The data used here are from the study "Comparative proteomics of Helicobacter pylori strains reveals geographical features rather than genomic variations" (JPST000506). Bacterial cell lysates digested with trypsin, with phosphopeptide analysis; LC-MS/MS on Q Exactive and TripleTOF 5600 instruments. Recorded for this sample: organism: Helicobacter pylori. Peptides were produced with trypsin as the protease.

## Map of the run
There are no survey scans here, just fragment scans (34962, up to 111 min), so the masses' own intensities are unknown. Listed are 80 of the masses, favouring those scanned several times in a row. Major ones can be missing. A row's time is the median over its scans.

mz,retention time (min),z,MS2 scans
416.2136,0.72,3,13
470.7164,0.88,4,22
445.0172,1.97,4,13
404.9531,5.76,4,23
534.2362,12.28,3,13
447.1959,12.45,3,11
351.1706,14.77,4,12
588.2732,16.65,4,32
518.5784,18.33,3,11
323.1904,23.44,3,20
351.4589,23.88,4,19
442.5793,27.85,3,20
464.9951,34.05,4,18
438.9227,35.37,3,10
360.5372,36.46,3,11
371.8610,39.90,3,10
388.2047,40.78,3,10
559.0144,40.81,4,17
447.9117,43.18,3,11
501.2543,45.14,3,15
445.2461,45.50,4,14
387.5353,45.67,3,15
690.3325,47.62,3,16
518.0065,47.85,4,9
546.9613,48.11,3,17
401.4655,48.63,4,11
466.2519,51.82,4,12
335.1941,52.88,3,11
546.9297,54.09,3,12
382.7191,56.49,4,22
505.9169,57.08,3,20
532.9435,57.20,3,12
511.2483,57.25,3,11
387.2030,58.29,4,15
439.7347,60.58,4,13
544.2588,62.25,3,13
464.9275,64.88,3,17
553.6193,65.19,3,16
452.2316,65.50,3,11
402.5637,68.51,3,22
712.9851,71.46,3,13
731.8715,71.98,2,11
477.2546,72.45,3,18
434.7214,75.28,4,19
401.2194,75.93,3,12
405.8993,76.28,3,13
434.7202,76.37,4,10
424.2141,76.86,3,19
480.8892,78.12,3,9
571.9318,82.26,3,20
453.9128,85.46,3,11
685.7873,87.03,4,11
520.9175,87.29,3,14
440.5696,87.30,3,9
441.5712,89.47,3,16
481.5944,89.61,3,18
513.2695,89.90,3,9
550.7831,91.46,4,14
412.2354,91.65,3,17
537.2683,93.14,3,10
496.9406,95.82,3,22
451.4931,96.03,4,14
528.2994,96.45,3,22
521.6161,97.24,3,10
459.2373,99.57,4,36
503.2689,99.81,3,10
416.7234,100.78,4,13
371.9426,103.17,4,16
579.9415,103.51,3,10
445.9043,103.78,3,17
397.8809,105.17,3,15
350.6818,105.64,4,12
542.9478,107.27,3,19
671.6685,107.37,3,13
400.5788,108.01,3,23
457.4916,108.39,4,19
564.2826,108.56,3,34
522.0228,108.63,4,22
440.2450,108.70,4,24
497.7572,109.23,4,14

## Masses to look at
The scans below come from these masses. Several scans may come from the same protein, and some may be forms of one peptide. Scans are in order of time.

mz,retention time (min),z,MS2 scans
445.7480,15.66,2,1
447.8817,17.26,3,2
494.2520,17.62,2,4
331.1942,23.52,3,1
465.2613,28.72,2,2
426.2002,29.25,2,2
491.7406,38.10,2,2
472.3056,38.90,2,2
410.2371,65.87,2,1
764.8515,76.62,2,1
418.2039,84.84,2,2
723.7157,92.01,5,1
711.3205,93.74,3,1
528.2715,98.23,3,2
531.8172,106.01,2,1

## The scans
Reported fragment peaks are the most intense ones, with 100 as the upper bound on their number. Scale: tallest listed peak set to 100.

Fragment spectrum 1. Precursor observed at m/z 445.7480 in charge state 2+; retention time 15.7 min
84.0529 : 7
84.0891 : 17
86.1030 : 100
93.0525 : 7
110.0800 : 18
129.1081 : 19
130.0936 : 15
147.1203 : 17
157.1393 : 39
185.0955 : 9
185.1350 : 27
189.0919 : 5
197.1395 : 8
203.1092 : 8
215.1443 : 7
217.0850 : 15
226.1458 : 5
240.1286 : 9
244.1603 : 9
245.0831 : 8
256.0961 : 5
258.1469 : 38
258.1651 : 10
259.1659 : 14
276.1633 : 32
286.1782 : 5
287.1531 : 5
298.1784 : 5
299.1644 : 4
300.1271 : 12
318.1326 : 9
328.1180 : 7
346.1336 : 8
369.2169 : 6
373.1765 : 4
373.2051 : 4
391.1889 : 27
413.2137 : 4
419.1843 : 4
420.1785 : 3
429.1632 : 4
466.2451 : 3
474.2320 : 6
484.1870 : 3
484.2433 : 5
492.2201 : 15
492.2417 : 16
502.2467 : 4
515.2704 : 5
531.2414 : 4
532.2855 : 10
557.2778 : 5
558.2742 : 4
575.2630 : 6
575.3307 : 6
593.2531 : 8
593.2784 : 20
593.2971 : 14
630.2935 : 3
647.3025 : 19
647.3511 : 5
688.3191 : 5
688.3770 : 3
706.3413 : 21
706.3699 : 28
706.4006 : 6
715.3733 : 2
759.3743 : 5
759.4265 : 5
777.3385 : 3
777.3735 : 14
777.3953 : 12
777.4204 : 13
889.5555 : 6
Top candidate: IALTTDEK 99%
From: Peptide transporter CstA (cstA, Q9ZK47)
Labelled peaks:
m/z 147.1203: y1
m/z 157.1393: a2
m/z 185.1350: b2
m/z 258.1469: y2-H2O
m/z 276.1633: y2
m/z 286.1782: internal ALT
m/z 300.1271: internal TTD-H2O
m/z 318.1326: internal TTD
m/z 328.1180: internal TDE-H2O
m/z 346.1336: internal TDE
m/z 373.1765: y3-H2O
m/z 391.1889: y3
m/z 474.2320: y4-H2O
m/z 492.2201: y4
m/z 575.2630: y5-H2O
m/z 593.2784: y5
m/z 688.3770: y6-H2O
m/z 706.3699: y6
m/z 759.3743: y7-H2O
m/z 777.3953: y7

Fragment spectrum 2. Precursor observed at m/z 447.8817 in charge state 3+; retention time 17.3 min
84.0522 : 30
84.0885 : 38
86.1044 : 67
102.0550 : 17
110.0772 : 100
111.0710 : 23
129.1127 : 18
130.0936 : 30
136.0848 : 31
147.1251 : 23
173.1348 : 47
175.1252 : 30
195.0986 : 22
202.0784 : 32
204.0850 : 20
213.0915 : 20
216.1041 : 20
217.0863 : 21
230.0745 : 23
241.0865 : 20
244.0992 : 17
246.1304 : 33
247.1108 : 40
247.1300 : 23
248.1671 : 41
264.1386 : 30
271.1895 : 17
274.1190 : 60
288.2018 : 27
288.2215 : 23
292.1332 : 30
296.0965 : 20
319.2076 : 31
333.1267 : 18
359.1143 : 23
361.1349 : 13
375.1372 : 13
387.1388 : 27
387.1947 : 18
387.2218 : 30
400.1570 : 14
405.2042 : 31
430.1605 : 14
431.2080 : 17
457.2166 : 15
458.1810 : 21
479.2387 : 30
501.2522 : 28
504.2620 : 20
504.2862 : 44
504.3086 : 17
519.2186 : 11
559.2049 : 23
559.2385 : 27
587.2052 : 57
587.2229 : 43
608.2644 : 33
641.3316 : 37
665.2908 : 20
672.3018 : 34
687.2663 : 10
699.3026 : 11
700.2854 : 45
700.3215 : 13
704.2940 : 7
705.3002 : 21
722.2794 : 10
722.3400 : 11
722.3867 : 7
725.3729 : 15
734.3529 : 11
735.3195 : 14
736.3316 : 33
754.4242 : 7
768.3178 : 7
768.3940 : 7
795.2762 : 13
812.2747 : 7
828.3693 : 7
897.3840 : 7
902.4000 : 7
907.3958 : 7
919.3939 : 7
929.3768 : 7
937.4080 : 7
Top candidate: QYLNTNEC(cam)ATK 99%
From: TonB-dependent receptor family protein (F7218_02790, A0A7K1NZE2)
Labelled peaks:
m/z 102.0550: imm. E
m/z 248.1671: y2
m/z 264.1386: a2
m/z 274.1190: b2-H2O
m/z 292.1332: b2
m/z 319.2076: y3
m/z 387.1947: b3-H2O
m/z 405.2042: b3
m/z 479.2387: y4
m/z 501.2522: b4-H2O
m/z 608.2644: y5
m/z 704.2940: y6-H2O
m/z 705.3002: y6-NH3
m/z 722.3400: y6
m/z 734.3529: b6
m/z 919.3939: y8-H2O
m/z 937.4080: y8

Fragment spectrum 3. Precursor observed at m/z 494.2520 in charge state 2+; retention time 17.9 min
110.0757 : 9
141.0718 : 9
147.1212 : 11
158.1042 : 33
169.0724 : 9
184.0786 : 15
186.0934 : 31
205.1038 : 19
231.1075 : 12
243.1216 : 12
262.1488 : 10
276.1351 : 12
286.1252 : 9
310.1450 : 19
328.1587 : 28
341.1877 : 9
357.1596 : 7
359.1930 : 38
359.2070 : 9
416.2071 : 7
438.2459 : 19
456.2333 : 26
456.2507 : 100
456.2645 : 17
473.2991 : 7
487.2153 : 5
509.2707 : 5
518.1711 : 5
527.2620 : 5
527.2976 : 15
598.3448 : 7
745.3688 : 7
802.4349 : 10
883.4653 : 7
Top candidate: NAGFAAPPDK 99%
From: TonB-dependent receptor family protein (F7218_02790, A0A7K1NZE2)
Labelled peaks:
m/z 147.1212: y1
m/z 169.0724: b2-NH3
m/z 186.0934: b2
m/z 205.1038: internal GF
m/z 243.1216: b3
m/z 262.1488: y2
m/z 310.1450: internal PPD
m/z 341.1877: y3-H2O
m/z 359.1930: y3
m/z 438.2459: y4-H2O
m/z 456.2507: y4
m/z 509.2707: y5-H2O
m/z 527.2976: y5
m/z 598.3448: y6
m/z 802.4349: y8

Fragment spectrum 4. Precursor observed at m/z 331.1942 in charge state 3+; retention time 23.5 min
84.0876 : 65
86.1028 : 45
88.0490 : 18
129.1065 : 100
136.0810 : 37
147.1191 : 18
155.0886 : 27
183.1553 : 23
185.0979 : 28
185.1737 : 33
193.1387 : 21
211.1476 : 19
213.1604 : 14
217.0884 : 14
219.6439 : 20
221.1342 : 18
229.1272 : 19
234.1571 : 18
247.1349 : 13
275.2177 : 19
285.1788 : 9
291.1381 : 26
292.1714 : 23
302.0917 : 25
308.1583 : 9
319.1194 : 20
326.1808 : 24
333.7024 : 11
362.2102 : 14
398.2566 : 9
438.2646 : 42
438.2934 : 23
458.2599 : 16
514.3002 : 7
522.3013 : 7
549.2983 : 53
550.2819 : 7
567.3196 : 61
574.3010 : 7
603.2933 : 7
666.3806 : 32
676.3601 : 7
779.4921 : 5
Top candidate: DPLVEYKK 99%
From: Protein translocase subunit SecA (secA, O25475)
Labelled peaks:
m/z 129.1065: y1-H2O
m/z 136.0810: imm. Y
m/z 147.1191: y1
m/z 185.0979: a2
m/z 219.6439: y3++
m/z 275.2177: y2
m/z 308.1583: b3-H2O
m/z 326.1808: b3
m/z 333.7024: y5++
m/z 438.2646: y3
m/z 549.2983: y4-H2O
m/z 550.2819: y4-NH3
m/z 567.3196: y4
m/z 666.3806: y5
m/z 779.4921: y6

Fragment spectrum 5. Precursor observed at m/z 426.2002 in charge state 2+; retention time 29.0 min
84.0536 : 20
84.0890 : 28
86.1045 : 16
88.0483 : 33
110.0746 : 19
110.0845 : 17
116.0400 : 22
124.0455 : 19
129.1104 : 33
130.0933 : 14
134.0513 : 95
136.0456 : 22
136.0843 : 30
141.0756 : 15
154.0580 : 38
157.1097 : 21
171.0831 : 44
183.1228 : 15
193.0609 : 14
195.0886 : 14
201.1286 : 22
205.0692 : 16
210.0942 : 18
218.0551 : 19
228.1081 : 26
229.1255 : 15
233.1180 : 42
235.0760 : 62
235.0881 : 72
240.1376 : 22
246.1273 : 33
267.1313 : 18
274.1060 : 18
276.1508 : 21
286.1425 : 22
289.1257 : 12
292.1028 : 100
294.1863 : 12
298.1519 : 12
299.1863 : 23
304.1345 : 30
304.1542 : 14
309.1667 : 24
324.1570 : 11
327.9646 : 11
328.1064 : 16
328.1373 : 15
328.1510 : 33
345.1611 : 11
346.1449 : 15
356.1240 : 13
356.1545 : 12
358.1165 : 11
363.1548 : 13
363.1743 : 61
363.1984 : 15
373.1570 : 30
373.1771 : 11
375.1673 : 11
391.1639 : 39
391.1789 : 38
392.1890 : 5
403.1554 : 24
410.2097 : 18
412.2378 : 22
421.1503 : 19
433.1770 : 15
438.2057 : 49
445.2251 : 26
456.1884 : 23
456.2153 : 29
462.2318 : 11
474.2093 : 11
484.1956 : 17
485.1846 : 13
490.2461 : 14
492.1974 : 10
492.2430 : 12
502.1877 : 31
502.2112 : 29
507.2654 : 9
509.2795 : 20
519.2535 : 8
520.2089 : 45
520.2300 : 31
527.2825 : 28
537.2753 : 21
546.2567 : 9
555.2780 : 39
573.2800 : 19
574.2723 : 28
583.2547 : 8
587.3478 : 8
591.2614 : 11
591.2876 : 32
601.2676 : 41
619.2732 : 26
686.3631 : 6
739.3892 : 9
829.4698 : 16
Top candidate: SM(ox)GVEVVD 99%
From: Large ribosomal subunit protein uL11 (rplK, P66052)
Labelled peaks:
m/z 233.1180: y2
m/z 235.0760: b2
m/z 292.1028: b3
m/z 363.1743: a4
m/z 373.1570: b4-H2O
m/z 391.1639: b4
m/z 456.2153: b5-CH4SO
m/z 502.1877: b5-H2O
m/z 520.2089: b5
m/z 555.2780: b6-CH4SO
m/z 591.2876: a6
m/z 601.2676: b6-H2O
m/z 619.2732: b6

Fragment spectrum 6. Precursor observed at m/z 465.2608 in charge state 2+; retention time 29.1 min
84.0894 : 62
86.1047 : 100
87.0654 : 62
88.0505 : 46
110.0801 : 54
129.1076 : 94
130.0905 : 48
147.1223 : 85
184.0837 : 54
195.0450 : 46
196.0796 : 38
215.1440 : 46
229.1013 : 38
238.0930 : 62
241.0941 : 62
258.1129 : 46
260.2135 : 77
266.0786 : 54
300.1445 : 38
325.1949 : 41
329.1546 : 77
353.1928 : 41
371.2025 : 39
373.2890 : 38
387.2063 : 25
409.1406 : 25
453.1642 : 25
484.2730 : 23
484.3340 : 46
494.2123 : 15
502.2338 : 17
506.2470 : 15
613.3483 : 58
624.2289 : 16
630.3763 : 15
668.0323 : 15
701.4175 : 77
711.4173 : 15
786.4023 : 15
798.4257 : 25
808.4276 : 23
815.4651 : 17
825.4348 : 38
Top candidate: NNAQELLK 99%
From: Adhesin-binding fucosylated histo-blood group antigen (babB, Q7WV91)
Labelled peaks:
m/z 130.0905: y1-NH3
m/z 229.1013: b2
m/z 373.2890: y3
m/z 613.3483: y5-NH3
m/z 630.3763: y5
m/z 701.4175: y6
m/z 798.4257: y7-NH3
m/z 815.4651: y7

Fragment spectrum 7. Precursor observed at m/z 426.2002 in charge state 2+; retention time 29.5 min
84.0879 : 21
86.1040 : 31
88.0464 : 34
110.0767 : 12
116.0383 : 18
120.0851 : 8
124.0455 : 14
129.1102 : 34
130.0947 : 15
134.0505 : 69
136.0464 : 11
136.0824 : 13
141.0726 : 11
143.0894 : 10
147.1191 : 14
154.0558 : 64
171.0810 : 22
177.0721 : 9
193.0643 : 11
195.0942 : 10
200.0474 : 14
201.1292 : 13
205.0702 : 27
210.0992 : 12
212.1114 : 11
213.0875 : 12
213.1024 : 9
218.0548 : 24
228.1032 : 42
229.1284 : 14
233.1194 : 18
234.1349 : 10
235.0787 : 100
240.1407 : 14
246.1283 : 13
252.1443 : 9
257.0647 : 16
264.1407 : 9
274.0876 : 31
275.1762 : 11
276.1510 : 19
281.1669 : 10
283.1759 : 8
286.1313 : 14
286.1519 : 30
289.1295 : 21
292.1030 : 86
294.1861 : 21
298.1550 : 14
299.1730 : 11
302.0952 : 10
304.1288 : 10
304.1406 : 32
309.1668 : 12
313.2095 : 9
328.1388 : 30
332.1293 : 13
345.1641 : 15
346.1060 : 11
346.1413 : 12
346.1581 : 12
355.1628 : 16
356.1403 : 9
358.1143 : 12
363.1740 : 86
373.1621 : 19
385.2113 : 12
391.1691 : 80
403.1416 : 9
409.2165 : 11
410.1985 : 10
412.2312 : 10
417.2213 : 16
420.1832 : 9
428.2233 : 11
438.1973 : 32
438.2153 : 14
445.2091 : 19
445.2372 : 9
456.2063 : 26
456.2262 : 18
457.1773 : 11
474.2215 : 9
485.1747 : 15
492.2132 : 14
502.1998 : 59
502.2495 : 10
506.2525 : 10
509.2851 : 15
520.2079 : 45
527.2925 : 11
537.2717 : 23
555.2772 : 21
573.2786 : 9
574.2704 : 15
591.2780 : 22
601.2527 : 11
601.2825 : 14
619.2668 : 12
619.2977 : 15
Same precursor as scan 5. Recurring here: scan 5's b2, b3, b4, b5, b6 and y2.
Top candidate: SM(ox)GVEVVD 99%
From: Large ribosomal subunit protein uL11 (rplK, P66052)
Labelled peaks:
m/z 116.0383: y1-H2O
m/z 134.0505: y1
m/z 171.0810: b2-CH4SO
m/z 228.1032: b3-CH4SO
m/z 233.1194: y2
m/z 235.0787: b2
m/z 274.0876: b3-H2O
m/z 292.1030: b3
m/z 304.1406: internal M(ox)GV
m/z 363.1740: a4
m/z 373.1621: b4-H2O
m/z 385.2113: internal GVEV
m/z 391.1691: b4
m/z 492.2132: a5
m/z 502.1998: b5-H2O
m/z 520.2079: b5
m/z 555.2772: b6-CH4SO
m/z 601.2527: b6-H2O
m/z 619.2668: b6

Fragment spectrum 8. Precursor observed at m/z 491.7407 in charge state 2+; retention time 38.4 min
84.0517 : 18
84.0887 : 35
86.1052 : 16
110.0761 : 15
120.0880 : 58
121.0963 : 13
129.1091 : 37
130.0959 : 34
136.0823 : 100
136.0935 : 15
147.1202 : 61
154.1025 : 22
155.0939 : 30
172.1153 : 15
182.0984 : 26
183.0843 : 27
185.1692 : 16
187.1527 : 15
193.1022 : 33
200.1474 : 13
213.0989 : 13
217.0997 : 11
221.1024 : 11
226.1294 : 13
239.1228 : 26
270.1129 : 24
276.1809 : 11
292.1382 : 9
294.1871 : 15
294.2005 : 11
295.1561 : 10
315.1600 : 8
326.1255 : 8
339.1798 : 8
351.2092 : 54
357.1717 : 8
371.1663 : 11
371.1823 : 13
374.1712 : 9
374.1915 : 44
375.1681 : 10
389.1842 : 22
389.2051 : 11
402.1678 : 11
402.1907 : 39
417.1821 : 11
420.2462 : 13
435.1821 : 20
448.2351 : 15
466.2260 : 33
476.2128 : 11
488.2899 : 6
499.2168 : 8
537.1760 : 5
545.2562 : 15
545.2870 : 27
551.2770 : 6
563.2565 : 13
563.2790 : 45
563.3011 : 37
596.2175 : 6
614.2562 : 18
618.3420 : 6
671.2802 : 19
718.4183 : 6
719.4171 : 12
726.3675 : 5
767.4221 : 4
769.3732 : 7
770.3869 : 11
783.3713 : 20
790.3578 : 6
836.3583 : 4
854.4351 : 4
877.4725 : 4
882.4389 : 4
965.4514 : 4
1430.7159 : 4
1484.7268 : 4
Top candidate: QAGYPN(deam)GFK 99%
From: ABC transporter substrate-binding protein (F7218_00975, A0A7K1NYG6)
Labelled peaks:
m/z 147.1202: y1
m/z 172.1153: a2
m/z 182.0984: b2-H2O
m/z 183.0843: b2-NH3
m/z 239.1228: b3-H2O
m/z 270.1129: internal PN(deam)G
m/z 294.1871: y2
m/z 351.2092: y3
m/z 389.1842: internal AGYP
m/z 402.1678: b4-H2O
m/z 417.1821: internal PN(deam)GF
m/z 466.2260: y4
m/z 499.2168: b5-H2O
m/z 563.2790: y5
m/z 614.2562: b6-H2O
m/z 671.2802: b7-H2O
m/z 726.3675: y6
m/z 783.3713: y7
m/z 836.3583: b8
m/z 854.4351: y8

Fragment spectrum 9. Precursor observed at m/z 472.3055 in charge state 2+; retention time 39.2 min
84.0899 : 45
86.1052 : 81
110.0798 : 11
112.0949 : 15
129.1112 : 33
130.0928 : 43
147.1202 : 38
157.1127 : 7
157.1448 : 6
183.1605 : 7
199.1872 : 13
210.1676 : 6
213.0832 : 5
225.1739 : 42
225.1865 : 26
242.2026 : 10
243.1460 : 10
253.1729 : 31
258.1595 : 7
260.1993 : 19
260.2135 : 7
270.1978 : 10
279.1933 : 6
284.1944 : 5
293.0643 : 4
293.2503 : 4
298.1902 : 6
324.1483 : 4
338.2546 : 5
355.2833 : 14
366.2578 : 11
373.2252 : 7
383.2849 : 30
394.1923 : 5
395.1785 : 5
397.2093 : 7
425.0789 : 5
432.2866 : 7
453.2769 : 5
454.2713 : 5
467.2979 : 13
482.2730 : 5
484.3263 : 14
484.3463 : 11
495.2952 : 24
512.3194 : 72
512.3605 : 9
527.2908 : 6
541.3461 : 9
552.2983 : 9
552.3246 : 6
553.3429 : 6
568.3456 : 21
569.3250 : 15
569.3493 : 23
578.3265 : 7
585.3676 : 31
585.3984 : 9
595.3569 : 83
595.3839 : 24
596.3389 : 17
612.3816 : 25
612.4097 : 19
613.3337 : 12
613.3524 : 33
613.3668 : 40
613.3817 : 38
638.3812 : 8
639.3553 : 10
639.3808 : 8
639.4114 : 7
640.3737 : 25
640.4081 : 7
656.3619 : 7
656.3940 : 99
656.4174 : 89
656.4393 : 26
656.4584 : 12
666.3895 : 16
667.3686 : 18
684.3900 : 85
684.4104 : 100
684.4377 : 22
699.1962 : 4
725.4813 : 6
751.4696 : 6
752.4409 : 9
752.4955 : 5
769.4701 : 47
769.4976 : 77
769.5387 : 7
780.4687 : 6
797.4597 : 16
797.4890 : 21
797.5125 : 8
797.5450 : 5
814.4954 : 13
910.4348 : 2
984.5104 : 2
Top candidate: RLLETAIK 99%
From: Biotin carboxylase (EGW01_02270, A0A3N5DD14)
Labelled peaks:
m/z 129.1112: a1
m/z 242.2026: a2
m/z 253.1729: b2-NH3
m/z 260.1993: y2
m/z 270.1978: b2
m/z 298.1902: b5-H2O++
m/z 355.2833: a3
m/z 366.2578: b3-NH3
m/z 383.2849: b3
m/z 432.2866: y4
m/z 484.3263: a4
m/z 495.2952: b4-NH3
m/z 512.3194: b4
m/z 595.3569: b5-H2O
m/z 596.3389: b5-NH3
m/z 613.3668: b5
m/z 656.3940: y6-H2O
m/z 656.4174: a6
m/z 666.3895: b6-H2O
m/z 667.3686: b6-NH3
m/z 684.4104: b6
m/z 769.4701: y7-H2O
m/z 769.4976: a7
m/z 780.4687: b7-NH3
m/z 797.4890: b7

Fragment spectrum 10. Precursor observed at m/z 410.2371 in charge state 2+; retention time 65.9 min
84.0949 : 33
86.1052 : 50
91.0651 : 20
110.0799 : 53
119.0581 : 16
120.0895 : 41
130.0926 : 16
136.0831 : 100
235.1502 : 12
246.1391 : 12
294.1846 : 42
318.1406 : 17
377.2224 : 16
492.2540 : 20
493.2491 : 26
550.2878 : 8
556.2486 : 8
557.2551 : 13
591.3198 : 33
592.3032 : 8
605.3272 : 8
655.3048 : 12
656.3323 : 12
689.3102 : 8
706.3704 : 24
Top candidate: unknown

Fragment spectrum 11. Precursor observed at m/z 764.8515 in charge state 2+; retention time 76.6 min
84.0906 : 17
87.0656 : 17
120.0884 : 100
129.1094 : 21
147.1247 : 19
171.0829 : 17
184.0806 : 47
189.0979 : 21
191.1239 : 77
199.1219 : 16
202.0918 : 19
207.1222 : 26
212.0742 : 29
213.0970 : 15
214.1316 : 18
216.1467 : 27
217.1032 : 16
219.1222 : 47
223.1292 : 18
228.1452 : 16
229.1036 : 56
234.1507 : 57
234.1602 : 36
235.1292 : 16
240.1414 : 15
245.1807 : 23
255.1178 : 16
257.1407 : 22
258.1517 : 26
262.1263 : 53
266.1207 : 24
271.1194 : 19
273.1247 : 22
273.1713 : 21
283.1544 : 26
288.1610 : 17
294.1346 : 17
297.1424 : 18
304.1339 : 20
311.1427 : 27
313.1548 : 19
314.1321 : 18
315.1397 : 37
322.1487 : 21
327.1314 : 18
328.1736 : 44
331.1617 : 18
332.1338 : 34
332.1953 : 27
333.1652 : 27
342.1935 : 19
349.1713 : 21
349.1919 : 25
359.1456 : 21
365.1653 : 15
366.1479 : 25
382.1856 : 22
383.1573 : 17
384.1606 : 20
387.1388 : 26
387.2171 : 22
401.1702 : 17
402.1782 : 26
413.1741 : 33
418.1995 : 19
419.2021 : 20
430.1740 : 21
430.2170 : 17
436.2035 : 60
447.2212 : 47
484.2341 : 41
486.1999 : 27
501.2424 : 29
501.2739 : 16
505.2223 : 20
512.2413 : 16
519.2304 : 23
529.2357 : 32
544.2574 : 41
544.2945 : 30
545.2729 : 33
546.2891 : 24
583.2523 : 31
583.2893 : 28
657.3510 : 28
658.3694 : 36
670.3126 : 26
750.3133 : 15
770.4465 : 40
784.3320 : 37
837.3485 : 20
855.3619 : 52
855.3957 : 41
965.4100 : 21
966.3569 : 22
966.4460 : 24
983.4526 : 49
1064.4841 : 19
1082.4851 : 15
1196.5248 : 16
Top candidate: AFNNVQANSFSDSK 99%
From: tRNA 2-thiocytidine(32) synthetase TtcA (F7218_05600, A0A0L0Q1R1)
Labelled peaks:
m/z 191.1239: a2
m/z 219.1222: b2
m/z 234.1507: y2
m/z 273.1247: internal ANS
m/z 304.1339: internal SFS-H2O
m/z 315.1397: b3-H2O
m/z 322.1487: internal SFS
m/z 331.1617: y3-H2O
m/z 332.1338: y3-NH3
m/z 333.1652: b3
m/z 349.1713: y3
m/z 384.1606: y7-NH3++
m/z 418.1995: y4-H2O
m/z 419.2021: y8-H2O++
m/z 430.1740: b4-NH3
m/z 436.2035: y4
m/z 529.2357: b5-NH3
m/z 546.2891: b5
m/z 583.2893: y5
m/z 670.3126: y6
m/z 784.3320: y7
m/z 837.3485: y8-H2O
m/z 855.3957: y8
m/z 965.4100: y9-H2O
m/z 966.4460: y9-NH3
m/z 983.4526: y9
m/z 1064.4841: y10-H2O
m/z 1082.4851: y10
m/z 1196.5248: y11

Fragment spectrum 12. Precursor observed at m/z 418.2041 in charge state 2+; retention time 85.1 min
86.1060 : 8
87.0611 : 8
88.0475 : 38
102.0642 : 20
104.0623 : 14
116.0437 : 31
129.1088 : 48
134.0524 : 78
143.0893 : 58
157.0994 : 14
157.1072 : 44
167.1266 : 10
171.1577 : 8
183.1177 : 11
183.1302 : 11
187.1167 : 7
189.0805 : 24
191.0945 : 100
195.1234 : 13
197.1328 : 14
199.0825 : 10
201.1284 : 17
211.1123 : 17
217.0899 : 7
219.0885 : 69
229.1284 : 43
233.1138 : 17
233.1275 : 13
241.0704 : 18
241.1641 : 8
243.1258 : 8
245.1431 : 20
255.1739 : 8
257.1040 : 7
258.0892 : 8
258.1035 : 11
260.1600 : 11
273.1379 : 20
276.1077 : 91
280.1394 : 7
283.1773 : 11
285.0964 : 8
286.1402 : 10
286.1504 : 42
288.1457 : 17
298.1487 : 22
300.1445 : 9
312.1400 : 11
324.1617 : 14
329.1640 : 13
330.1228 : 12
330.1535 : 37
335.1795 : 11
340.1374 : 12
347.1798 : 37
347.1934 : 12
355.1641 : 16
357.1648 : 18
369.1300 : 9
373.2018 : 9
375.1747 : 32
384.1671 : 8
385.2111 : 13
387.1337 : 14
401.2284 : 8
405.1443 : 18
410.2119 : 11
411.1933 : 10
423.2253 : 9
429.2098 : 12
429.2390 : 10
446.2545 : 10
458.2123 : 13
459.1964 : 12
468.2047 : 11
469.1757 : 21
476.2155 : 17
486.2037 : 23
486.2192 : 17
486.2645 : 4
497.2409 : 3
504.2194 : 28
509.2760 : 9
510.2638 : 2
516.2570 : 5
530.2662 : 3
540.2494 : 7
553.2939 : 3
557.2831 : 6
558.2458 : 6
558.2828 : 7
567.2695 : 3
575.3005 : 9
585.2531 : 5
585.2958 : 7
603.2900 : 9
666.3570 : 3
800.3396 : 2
Against scan 5, the neutral mass is about 15.99 Da lighter. Shared peaks include scan 5's y2. Moved by the same mass: that scan's b2 to 219.0885, b3 to 276.1077, b4 to 375.1747, b5 to 504.2194, b6 to 603.2900.
Top candidate: SMGVEVVD 99%
From: Large ribosomal subunit protein uL11 (rplK, P66052)
Labelled peaks:
m/z 191.0945: a2
m/z 219.0885: b2
m/z 233.1138: y2
m/z 258.0892: b3-H2O
m/z 276.1077: b3
m/z 347.1798: a4
m/z 357.1648: b4-H2O
m/z 375.1747: b4
m/z 486.2037: b5-H2O
m/z 504.2194: b5
m/z 575.3005: a6
m/z 585.2958: b6-H2O
m/z 603.2900: b6

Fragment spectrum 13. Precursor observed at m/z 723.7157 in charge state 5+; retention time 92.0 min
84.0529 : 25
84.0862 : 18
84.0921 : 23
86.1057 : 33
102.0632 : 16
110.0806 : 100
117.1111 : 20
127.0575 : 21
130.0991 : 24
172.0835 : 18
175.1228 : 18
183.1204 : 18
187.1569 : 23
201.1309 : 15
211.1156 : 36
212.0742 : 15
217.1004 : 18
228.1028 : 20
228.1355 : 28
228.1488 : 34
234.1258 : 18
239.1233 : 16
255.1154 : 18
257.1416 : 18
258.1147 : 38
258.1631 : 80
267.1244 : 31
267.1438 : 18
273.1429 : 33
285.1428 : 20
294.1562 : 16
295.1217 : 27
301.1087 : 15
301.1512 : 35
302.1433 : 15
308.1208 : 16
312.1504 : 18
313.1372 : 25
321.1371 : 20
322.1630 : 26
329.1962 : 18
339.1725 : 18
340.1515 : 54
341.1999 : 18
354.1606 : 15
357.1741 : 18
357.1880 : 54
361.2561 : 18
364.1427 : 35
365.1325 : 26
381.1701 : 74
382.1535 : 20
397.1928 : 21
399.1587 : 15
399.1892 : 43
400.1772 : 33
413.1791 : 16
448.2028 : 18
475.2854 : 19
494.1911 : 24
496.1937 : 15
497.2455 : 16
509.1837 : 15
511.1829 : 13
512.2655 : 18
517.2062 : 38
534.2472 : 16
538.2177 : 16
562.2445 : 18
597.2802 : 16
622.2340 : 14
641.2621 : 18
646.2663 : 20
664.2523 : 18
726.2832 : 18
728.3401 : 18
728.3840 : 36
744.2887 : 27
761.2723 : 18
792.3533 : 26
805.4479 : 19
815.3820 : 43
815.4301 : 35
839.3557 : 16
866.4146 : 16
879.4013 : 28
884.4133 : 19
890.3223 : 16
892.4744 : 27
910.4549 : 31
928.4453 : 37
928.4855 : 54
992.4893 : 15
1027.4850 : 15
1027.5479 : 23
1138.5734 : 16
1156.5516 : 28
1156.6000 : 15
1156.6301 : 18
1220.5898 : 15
Top candidate: unknown

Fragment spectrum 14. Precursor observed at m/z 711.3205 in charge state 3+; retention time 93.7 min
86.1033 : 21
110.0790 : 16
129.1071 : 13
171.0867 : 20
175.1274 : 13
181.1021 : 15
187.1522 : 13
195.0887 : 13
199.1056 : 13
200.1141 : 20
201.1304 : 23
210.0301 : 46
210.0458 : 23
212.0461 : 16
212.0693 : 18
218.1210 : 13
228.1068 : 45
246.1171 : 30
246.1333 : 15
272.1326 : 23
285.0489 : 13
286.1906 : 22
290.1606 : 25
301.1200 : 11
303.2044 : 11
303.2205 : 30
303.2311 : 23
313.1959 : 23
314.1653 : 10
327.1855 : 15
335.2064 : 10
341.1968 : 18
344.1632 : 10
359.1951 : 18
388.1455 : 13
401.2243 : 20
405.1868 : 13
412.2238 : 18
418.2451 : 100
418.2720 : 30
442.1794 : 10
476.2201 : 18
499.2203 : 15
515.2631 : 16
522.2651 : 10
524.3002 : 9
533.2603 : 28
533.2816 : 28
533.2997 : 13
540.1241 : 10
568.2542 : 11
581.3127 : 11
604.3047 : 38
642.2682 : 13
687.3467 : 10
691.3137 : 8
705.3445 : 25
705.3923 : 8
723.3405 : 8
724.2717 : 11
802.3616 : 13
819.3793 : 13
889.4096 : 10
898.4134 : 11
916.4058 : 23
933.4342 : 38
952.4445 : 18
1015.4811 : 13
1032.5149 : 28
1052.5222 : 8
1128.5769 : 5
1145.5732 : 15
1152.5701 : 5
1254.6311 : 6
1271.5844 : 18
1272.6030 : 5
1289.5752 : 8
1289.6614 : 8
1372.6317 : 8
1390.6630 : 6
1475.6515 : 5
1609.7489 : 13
Top candidate: no reliable match

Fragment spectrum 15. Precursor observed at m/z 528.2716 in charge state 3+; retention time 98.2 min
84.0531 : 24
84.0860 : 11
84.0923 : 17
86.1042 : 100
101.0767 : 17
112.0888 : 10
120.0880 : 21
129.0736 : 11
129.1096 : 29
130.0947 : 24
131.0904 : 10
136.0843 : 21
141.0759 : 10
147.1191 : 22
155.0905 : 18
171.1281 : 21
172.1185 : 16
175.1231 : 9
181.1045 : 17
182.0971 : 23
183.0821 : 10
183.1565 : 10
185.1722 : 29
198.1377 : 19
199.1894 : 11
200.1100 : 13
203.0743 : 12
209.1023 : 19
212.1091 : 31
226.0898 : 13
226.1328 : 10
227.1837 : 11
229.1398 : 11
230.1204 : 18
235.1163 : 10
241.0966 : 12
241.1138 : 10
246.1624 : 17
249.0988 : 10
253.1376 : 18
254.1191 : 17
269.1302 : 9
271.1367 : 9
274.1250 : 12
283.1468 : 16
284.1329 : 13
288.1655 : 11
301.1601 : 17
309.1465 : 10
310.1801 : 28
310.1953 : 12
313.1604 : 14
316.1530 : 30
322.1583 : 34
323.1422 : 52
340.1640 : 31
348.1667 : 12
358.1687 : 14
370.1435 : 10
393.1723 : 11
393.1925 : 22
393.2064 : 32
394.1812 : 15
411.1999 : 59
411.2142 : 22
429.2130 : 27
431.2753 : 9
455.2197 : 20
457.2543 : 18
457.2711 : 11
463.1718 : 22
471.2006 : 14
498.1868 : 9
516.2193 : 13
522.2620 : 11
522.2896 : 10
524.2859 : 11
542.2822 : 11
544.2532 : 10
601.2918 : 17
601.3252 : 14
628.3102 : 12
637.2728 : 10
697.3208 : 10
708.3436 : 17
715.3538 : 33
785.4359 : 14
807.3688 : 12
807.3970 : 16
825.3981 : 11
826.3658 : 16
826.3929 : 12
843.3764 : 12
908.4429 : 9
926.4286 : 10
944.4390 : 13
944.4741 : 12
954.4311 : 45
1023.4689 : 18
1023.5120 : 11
Top candidate: QAASAIPTQNGSFYK 99%
From: ABC transporter substrate-binding protein (F7218_00975, A0A7K1NYG6)
Labelled peaks:
m/z 182.0971: b2-H2O
m/z 183.0821: b2-NH3
m/z 200.1100: b2
m/z 253.1376: b3-H2O
m/z 254.1191: b3-NH3
m/z 271.1367: b3
m/z 301.1601: y5++
m/z 310.1801: y2
m/z 340.1640: b4-H2O
m/z 358.1687: b4
m/z 411.1999: b5-H2O
m/z 429.2130: b5
m/z 457.2543: y3
m/z 522.2620: precursor-H2O+++
m/z 524.2859: b6-H2O
m/z 542.2822: b6
m/z 601.2918: y5
m/z 697.3208: y6-H2O
m/z 715.3538: y6
m/z 825.3981: y7-H2O
m/z 826.3658: y7-NH3
m/z 843.3764: y7
m/z 926.4286: y8-H2O
m/z 944.4390: y8
m/z 1023.4689: y9-H2O

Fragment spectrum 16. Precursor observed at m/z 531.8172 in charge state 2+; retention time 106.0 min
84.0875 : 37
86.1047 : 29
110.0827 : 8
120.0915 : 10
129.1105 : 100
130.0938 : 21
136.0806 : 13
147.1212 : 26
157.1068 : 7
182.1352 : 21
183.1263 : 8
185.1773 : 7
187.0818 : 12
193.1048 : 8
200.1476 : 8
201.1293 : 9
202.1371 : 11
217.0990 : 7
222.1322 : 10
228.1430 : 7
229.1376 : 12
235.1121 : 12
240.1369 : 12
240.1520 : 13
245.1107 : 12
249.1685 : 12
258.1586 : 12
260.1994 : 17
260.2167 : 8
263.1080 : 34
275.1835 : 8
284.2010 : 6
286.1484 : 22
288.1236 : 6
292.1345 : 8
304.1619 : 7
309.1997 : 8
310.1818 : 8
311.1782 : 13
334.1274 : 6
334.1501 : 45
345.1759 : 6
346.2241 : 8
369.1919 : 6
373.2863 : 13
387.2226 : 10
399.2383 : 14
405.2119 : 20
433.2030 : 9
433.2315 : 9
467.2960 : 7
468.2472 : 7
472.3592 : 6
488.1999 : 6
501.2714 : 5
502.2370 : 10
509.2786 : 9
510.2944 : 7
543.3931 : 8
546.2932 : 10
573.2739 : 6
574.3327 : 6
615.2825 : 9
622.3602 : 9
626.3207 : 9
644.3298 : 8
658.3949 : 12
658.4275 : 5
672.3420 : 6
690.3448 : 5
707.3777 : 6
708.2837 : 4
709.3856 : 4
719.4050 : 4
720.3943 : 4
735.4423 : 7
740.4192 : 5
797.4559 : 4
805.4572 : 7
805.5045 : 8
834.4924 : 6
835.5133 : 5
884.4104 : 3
Top candidate: EKFDAVILK 90%
From: Protein translocase subunit SecA (secA, O25475)
Labelled peaks:
m/z 240.1369: b2-H2O
m/z 260.1994: y2
m/z 373.2863: y3
m/z 387.2226: b3-H2O
m/z 405.2119: b3
m/z 467.2960: y8++
m/z 472.3592: y4
m/z 502.2370: b4-H2O
m/z 543.3931: y5
m/z 573.2739: b5-H2O
m/z 658.4275: y6
m/z 672.3420: b6-H2O
m/z 690.3448: b6
m/z 805.5045: y7

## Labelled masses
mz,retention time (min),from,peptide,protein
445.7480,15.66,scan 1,IALTTDEK,cstA
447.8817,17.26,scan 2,QYLNTNEC(cam)ATK,TonB-dependent receptor family protein (A0A7K1NZE2)
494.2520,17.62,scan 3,NAGFAAPPDK,TonB-dependent receptor family protein (A0A7K1NZE2)
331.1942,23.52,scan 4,DPLVEYKK,secA
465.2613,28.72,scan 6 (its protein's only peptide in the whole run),NNAQELLK,babB (rests on one peptide)
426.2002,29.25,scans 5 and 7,SM(ox)GVEVVD,rplK
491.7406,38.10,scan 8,QAGYPN(deam)GFK,ABC transporter substrate-binding protein (A0A7K1NYG6)
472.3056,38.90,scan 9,RLLETAIK,Biotin carboxylase (A0A3N5DD14)
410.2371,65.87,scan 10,unknown,-
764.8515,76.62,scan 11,AFNNVQANSFSDSK,tRNA 2-thiocytidine(32) synthetase TtcA (A0A0L0Q1R1)
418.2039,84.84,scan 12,SMGVEVVD,rplK
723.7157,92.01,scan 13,unknown,-
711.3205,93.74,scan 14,unknown,-
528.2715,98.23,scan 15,QAASAIPTQNGSFYK,ABC transporter substrate-binding protein (A0A7K1NYG6)
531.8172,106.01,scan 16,EKFDAVILK,secA

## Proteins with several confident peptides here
- Scans 2 and 3: 2 peptides of TonB-dependent receptor family protein (F7218_02790, A0A7K1NZE2). These scans cover residues 206-215 and 447-457 of its 841 residues.
- Scans 4 and 16: 2 peptides of Protein translocase subunit SecA (secA, O25475). These scans cover residues 422-430 and 754-761 of its 865 residues.
- Scans 8 and 15: 2 peptides of ABC transporter substrate-binding protein (F7218_00975, A0A7K1NYG6). These scans cover residues 382-390 and 462-476 of its 549 residues.